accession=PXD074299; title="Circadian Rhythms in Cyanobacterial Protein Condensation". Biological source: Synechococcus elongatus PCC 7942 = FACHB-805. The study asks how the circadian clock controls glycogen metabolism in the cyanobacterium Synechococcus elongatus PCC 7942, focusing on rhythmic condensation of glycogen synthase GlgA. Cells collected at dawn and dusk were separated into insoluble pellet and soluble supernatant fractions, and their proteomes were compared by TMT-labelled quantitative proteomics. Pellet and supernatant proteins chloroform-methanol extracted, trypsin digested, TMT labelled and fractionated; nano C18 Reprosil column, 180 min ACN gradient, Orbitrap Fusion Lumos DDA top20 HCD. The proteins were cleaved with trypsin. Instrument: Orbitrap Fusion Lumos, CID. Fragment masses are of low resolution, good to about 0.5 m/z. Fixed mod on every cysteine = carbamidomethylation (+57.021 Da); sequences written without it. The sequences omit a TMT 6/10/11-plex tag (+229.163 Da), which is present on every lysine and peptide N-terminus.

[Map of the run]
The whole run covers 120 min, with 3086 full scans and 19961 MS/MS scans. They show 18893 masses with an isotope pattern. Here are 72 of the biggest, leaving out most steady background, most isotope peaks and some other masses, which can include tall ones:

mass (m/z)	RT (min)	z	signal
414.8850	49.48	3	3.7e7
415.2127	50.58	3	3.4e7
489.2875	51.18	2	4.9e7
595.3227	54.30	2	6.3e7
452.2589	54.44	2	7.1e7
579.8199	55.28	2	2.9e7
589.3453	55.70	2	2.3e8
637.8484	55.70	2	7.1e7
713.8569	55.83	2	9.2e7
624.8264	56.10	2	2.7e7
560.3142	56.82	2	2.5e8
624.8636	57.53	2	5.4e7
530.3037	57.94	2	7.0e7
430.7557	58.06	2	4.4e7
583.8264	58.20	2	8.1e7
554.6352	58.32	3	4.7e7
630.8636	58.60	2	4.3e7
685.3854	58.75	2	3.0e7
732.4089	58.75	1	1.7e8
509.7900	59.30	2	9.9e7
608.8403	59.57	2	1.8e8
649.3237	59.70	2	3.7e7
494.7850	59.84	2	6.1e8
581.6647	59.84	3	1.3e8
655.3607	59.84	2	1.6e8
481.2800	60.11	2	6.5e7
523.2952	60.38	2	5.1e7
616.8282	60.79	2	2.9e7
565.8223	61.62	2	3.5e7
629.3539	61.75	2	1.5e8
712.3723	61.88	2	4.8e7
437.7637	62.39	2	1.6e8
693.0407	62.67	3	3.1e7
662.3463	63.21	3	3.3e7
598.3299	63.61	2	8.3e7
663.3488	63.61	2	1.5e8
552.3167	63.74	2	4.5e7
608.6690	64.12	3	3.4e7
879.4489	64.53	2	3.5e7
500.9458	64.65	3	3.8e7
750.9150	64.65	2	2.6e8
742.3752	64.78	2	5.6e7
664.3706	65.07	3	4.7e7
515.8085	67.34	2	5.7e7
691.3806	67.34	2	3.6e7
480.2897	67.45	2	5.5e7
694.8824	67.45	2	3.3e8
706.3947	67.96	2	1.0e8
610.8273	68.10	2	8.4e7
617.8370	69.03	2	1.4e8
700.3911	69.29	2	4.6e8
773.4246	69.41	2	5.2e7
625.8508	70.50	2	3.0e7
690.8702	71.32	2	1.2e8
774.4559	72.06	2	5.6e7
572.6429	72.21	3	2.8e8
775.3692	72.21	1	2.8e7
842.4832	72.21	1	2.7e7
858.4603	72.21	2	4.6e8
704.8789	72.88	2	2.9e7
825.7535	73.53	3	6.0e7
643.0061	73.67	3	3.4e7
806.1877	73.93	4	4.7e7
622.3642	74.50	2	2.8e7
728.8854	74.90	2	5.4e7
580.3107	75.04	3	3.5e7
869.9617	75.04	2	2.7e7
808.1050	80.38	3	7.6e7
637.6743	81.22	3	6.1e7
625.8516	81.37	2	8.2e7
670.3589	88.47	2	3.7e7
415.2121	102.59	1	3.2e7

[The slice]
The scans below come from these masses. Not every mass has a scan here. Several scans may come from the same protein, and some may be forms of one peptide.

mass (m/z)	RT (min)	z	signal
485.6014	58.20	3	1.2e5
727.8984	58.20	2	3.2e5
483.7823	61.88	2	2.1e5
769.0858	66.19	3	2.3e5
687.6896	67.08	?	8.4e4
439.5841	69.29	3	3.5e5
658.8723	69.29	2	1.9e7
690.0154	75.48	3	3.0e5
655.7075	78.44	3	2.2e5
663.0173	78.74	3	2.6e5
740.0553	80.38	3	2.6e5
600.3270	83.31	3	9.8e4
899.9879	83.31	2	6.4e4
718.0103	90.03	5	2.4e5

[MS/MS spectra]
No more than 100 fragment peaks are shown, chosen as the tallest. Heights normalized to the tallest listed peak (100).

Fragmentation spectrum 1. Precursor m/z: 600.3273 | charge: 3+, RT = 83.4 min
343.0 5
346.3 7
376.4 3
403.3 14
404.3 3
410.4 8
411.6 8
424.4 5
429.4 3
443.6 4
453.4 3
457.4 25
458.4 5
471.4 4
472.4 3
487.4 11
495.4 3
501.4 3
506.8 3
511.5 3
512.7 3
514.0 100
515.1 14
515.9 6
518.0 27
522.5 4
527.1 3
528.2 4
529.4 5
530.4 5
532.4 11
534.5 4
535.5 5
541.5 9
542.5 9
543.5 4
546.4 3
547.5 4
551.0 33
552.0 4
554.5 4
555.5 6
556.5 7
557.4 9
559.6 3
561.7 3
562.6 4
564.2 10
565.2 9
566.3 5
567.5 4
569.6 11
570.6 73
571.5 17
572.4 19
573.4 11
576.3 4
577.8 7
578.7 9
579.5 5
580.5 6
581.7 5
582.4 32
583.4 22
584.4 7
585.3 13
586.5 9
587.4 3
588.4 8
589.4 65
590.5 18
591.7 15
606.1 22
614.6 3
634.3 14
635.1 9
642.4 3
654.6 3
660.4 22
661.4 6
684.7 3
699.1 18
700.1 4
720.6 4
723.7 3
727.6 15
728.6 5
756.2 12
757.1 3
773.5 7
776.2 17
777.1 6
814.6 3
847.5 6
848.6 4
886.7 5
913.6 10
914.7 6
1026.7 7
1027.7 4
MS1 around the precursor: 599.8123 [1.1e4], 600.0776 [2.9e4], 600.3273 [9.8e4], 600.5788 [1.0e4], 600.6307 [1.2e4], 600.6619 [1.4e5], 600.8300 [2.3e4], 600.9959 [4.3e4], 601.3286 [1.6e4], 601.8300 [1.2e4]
Peptide call: LPDVCVILAGEGGNR - 99%
Source protein: Glycosyltransferase (Synpcc7942_1902, Q31LY7)
Ion assignments:
- y3, 346.3
- y4, 403.3
- y4+i, 404.3
- b7^2, 514.0
- y5, 532.4
- b3, 555.5
- b8^2, 570.6
- y6-NH3, 572.4
- y6, 589.4
- y6+i, 590.5
- b9^2, 606.1
- b10^2, 634.3
- b4, 654.6
- y7, 660.4
- y7+i, 661.4
- b11^2, 699.1
- b12^2, 727.6
- b13^2, 756.2
- y8, 773.5
- b5, 814.6
- y9, 886.7
- b6, 913.6
- b6+i, 914.7
- b7, 1026.7
- b7+i, 1027.7

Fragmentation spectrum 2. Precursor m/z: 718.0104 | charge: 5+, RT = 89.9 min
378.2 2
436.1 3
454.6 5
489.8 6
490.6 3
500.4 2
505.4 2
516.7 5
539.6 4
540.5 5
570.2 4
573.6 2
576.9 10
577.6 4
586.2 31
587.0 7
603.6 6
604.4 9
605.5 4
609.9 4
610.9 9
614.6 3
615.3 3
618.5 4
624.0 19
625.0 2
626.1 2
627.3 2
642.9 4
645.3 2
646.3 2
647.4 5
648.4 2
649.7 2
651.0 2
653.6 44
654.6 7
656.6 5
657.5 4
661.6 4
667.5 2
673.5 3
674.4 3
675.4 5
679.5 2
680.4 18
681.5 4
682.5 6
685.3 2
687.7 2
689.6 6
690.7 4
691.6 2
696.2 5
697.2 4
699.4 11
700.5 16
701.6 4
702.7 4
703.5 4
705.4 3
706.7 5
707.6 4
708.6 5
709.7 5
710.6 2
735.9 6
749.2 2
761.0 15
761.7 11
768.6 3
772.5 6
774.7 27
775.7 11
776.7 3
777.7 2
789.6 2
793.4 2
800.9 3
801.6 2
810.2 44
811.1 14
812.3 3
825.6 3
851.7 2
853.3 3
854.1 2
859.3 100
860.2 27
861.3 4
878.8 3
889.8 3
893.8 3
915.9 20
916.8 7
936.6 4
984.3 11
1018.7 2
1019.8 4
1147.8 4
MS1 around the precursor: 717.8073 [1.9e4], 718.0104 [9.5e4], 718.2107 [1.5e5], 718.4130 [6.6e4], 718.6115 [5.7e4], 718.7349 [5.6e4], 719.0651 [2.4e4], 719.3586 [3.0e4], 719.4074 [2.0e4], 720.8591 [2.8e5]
Peptide call: REAALHAVLDLEAHLPKDEELEFLVIR with an M+1 precursor - 99%
Source protein: Small ribosomal subunit protein bS1 (rpsA, O33698)
Ion assignments:
- y4, 500.4
- b3 or b14^3, 586.2
- y13^3, 610.9
- b15^3, 624.0
- y5, 647.4
- y5+i, 648.4
- b10^2, 653.6
- y15^3, 680.4
- y17^3, 761.0
- b12^2, 774.7
- b13^2, 810.2
- y12^2, 859.3
- y13^2, 915.9
- y14^2, 984.3
- y8, 1018.7

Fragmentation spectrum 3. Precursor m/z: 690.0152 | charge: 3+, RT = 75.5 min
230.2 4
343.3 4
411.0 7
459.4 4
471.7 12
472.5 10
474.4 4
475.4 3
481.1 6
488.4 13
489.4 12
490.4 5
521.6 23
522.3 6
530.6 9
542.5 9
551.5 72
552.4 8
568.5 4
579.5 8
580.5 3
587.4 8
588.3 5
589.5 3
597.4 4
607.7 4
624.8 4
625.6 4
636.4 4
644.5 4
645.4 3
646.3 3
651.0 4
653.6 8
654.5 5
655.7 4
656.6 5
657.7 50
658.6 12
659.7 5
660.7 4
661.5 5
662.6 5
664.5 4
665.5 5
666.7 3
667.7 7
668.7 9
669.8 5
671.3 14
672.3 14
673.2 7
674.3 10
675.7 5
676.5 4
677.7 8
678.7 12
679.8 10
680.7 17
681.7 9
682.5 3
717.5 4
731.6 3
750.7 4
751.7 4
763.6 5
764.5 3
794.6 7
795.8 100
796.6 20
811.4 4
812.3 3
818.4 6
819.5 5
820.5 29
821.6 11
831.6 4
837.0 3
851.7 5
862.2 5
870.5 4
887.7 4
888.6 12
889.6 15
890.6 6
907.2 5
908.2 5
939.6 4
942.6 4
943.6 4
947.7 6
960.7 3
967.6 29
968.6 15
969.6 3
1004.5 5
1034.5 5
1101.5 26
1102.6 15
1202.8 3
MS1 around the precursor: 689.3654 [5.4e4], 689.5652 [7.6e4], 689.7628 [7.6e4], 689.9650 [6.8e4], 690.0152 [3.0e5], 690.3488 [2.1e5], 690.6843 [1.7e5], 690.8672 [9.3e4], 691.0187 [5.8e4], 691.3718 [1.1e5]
Peptide call: TTFIAGFPGETEEHFR - 99%
Source protein: Ribosomal protein uS12 methylthiotransferase RimO (rimO, Q935Y2)
Ion assignments:
- y3, 459.4
- y9-H2O^2, 542.5
- y9^2 or a3, 551.5
- b3, 579.5
- b3+i, 580.5
- b4-H2O, 674.3
- b5, 763.6
- b5+i, 764.5
- y6, 818.4
- b6, 820.5
- b6+i, 821.6
- b7, 967.6
- b7+i, 968.6
- y8, 1004.5
- y9, 1101.5
- y9+i, 1102.6

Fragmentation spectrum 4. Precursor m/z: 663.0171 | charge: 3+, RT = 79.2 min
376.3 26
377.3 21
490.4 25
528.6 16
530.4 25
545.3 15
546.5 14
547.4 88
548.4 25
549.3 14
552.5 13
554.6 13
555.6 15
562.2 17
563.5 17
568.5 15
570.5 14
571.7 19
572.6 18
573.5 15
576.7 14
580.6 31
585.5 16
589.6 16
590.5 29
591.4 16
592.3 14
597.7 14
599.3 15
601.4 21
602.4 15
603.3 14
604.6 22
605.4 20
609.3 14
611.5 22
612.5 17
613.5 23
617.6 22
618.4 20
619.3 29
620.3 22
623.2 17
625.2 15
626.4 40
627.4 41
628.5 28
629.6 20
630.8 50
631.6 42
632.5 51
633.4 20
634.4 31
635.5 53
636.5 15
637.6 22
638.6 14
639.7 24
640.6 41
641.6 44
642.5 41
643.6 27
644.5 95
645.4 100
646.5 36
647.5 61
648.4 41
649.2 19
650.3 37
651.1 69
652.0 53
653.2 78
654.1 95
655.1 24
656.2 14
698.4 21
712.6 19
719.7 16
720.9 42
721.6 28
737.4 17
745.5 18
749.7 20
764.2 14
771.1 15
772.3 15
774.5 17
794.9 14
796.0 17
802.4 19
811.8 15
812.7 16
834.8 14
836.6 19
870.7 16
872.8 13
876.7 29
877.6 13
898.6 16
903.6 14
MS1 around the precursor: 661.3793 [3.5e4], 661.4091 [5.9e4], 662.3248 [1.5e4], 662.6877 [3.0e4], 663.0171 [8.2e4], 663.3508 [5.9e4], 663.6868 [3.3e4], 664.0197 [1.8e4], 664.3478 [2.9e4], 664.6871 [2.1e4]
Peptide call: GGVFM[Oxidation]VDDNFIGNK - 90%
Source protein: Elongator protein 3/MiaB/NifB (Synpcc7942_1621, Q31MR8)
Ion assignments:
- y1, 376.3
- y2, 490.4
- y3, 547.4
- y3+i, 548.4
- b11^2, 720.9
- b5, 737.4

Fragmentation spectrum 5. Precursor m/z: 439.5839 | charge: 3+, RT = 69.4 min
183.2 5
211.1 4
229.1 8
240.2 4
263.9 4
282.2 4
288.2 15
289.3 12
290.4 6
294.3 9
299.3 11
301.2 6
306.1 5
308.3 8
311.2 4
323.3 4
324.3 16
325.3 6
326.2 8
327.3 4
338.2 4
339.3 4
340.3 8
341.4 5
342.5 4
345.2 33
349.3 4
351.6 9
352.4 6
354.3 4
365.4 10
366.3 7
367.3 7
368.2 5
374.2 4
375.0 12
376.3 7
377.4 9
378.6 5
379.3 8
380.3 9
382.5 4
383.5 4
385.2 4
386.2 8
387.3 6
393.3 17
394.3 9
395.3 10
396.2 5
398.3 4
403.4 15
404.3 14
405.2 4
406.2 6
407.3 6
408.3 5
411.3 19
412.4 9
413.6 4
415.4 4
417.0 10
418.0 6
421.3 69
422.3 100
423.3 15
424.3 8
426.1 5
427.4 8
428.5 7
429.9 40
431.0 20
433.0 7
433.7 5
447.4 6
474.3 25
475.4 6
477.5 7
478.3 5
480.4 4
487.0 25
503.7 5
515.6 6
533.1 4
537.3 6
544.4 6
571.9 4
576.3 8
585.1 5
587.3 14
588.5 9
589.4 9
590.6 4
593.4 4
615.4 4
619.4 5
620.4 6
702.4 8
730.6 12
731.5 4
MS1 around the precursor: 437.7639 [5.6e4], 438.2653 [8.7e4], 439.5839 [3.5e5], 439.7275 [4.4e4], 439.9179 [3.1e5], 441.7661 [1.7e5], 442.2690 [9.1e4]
Peptide call: GGVTADLEGLR - 99%
Source protein: Small ribosomal subunit protein bS1 (rpsA, O33698)
Ion assignments:
- y2, 288.2
- y5^2, 294.3
- b5-H2O^2, 299.3
- b5^2, 308.3
- y3, 345.2
- b7^2, 422.3
- y4, 474.3
- y4+i, 475.4
- b8^2, 487.0
- b4, 544.4
- y5, 587.3
- b5, 615.4
- y6, 702.4

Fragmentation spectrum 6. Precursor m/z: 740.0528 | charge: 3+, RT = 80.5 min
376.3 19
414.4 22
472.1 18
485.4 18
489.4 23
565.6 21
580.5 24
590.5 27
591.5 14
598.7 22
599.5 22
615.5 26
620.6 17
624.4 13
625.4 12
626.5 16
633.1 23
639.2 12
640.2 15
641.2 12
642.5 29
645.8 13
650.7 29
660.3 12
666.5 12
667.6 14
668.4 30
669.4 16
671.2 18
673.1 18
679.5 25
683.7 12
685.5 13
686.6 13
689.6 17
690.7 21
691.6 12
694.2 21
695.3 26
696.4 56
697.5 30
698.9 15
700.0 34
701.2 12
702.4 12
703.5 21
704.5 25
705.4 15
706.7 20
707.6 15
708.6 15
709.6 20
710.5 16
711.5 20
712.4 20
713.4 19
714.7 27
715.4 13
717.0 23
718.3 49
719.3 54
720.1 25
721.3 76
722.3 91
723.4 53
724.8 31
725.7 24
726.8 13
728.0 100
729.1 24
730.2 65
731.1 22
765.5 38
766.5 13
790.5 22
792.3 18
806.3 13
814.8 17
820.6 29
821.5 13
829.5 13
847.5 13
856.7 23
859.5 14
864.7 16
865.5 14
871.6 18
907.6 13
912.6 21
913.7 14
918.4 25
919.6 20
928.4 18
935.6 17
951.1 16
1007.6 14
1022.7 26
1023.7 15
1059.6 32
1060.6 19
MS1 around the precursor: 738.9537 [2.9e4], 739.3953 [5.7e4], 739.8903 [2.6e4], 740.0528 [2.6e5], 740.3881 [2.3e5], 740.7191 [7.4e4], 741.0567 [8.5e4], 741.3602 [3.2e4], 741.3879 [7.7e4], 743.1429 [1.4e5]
Peptide call: VFSSDFFHSDTETLK - 99%
Source protein: DUF760 domain-containing protein (sek0045, Q8GMQ2)
Ion assignments:
- y1, 376.3
- y2, 489.4
- y8^2, 580.5
- y3, 590.5
- b9^2, 642.5
- b10^2, 700.0
- b5, 765.5
- b5+i, 766.5
- y5, 820.6
- y5+i, 821.5
- b6, 912.6
- b6+i, 913.7
- y6, 935.6
- y7, 1022.7
- y7+i, 1023.7
- b7, 1059.6
- b7+i, 1060.6

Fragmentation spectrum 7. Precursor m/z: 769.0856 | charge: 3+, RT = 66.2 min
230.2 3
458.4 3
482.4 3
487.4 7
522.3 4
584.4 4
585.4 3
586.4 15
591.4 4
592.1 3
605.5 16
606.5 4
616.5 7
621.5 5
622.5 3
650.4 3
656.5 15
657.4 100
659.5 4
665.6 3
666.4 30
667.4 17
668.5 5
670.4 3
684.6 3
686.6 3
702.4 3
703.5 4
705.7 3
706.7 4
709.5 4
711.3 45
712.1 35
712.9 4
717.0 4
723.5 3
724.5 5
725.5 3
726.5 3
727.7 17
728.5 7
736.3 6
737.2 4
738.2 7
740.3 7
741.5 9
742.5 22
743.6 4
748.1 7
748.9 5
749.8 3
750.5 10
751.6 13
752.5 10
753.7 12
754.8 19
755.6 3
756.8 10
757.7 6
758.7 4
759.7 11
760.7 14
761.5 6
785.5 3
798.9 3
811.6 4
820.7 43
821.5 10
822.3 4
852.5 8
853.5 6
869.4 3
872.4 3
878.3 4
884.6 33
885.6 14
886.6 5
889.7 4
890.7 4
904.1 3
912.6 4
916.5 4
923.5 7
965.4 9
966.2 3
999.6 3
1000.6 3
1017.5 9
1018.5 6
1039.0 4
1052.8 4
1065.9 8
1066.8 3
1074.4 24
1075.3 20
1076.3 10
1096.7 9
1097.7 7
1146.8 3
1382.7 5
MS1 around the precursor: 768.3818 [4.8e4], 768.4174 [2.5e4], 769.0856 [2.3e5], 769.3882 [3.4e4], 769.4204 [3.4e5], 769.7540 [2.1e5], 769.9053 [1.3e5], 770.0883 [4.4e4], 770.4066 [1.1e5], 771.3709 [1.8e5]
Peptide call: FSSN[Deamidated]GEKPDVTTTPIPR - 98%
Source protein: Elongator protein 3/MiaB/NifB (Synpcc7942_1621, Q31MR8)
Ion assignments:
- y4, 482.4
- b7^2, 605.5
- b4, 666.4
- b4+i, 667.4
- b9^2, 711.3
- b5, 723.5
- y11^2, 727.7
- y7, 785.5
- y13^2, 820.7
- b6, 852.5
- y8, 884.6
- y8+i, 885.6
- y16^2, 965.4
- y9, 999.6
- b15^2, 1017.5
- y10, 1096.7
- y10+i, 1097.7

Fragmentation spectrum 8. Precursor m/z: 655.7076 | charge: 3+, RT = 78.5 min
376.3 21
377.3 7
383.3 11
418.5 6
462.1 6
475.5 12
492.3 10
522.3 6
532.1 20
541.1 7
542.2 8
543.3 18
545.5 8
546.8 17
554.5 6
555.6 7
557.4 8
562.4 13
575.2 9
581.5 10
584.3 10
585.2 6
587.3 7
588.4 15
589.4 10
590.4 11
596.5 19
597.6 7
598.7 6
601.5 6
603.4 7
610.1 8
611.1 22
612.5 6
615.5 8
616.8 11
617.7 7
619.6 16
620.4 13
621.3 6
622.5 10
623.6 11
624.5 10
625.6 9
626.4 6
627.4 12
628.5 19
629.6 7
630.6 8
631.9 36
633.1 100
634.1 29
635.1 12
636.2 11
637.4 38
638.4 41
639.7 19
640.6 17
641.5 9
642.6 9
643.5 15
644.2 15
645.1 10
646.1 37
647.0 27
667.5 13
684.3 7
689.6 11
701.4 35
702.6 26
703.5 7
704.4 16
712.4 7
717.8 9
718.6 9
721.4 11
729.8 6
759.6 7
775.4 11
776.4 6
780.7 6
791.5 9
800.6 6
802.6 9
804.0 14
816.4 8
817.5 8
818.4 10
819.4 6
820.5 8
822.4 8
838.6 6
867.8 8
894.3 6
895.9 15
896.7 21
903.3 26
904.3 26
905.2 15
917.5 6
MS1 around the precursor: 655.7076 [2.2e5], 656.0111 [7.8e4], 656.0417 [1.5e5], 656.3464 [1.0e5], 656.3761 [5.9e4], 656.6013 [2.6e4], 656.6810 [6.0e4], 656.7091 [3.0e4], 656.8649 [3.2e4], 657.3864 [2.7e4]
Peptide call: HRLEALISDLGLQDR - 99%
Source protein: Glycosyltransferase (Synpcc7942_1902, Q31LY7)
Ion assignments:
- b6^2, 475.5
- b7^2, 532.1
- y5, 588.4
- b9^2, 633.1
- b10^2, 689.6
- y6, 701.4
- y7, 816.4
- b13^2, 838.6
- y8, 903.3

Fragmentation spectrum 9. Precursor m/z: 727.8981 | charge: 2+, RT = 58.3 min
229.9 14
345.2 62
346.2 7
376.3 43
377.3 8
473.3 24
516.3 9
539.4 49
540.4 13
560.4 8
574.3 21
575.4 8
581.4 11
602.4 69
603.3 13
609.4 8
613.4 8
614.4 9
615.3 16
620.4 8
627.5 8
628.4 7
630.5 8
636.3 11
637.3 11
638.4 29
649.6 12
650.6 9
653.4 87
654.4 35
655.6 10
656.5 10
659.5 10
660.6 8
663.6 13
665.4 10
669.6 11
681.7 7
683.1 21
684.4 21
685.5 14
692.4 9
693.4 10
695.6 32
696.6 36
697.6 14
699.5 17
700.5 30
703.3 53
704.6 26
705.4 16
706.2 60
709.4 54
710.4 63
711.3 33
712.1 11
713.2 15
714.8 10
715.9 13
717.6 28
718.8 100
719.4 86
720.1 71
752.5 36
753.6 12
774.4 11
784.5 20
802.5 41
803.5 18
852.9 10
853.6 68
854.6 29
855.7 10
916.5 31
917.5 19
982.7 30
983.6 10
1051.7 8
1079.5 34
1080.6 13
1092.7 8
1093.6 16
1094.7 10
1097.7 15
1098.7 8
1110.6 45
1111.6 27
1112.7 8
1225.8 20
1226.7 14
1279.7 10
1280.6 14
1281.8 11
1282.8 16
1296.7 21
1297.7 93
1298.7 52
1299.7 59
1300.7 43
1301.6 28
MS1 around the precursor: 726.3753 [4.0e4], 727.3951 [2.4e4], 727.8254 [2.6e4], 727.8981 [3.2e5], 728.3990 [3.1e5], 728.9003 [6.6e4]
Peptide call: DQETVNYK - 99%
Source protein: Putative restriction endonuclease domain-containing protein (Synpcc7942_2432, Q31KF7)
Ion assignments:
- b1, 345.2
- y1, 376.3
- y1+i, 377.3
- b2, 473.3
- y2, 539.4
- y2+i, 540.4
- a3, 574.3
- b3, 602.4
- b3+i, 603.3
- y3, 653.4
- y3+i, 654.4
- b4, 703.3
- p-H2O^2, 718.8
- y4, 752.5
- y4+i, 753.6
- b5-H2O, 784.5
- b5, 802.5
- b5+i, 803.5
- y5, 853.6
- y5+i, 854.6
- b6, 916.5
- b6+i, 917.5
- y6, 982.7
- y6+i, 983.6
- a7, 1051.7
- b7, 1079.5
- b7+i, 1080.6
- y7-H2O, 1092.7
- y7-NH3, 1093.6
- y7-NH3+i, 1094.7
- y7, 1110.6
- y7+i, 1111.6

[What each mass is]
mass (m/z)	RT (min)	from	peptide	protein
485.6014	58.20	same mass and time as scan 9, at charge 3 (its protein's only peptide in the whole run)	DQETVNYK	Putative restriction endonuclease domain-containing protein (Q31KF7) (rests on one peptide)
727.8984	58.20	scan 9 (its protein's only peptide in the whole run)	DQETVNYK	Putative restriction endonuclease domain-containing protein (Q31KF7) (rests on one peptide)
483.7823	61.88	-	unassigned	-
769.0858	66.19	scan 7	FSSN[Deamidated]GEKPDVTTTPIPR	Elongator protein 3/MiaB/NifB (Q31MR8)
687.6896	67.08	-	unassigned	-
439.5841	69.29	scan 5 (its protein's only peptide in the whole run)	GGVTADLEGLR	rpsA (rests on one peptide)
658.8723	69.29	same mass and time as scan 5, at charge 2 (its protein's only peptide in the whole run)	GGVTADLEGLR	rpsA (rests on one peptide)
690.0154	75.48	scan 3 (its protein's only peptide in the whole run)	TTFIAGFPGETEEHFR	rimO (rests on one peptide)
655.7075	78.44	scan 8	HRLEALISDLGLQDR	Glycosyltransferase (Q31LY7)
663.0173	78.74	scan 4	GGVFM[Oxidation]VDDNFIGNK	Elongator protein 3/MiaB/NifB (Q31MR8)
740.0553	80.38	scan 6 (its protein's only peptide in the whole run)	VFSSDFFHSDTETLK	DUF760 domain-containing protein (Q8GMQ2) (rests on one peptide)
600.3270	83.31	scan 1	LPDVCVILAGEGGNR	Glycosyltransferase (Q31LY7)
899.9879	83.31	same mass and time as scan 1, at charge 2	LPDVCVILAGEGGNR	Glycosyltransferase (Q31LY7)
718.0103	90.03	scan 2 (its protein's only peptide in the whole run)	REAALHAVLDLEAHLPKDEELEFLVIR with an M+1 precursor	rpsA (rests on one peptide)

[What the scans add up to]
- Scans 1 and 8: 2 peptides of Glycosyltransferase (Synpcc7942_1902, Q31LY7). These scans cover residues 201-230 of its 348 residues.
- Scans 2 and 5: 2 peptides of Small ribosomal subunit protein bS1 (rpsA, O33698). These scans cover residues 58-84 and 128-138 of its 295 residues.
- Scans 4 and 7: 2 peptides of Elongator protein 3/MiaB/NifB (Synpcc7942_1621, Q31MR8). These scans cover residues 142-158 and 217-230 of its 522 residues.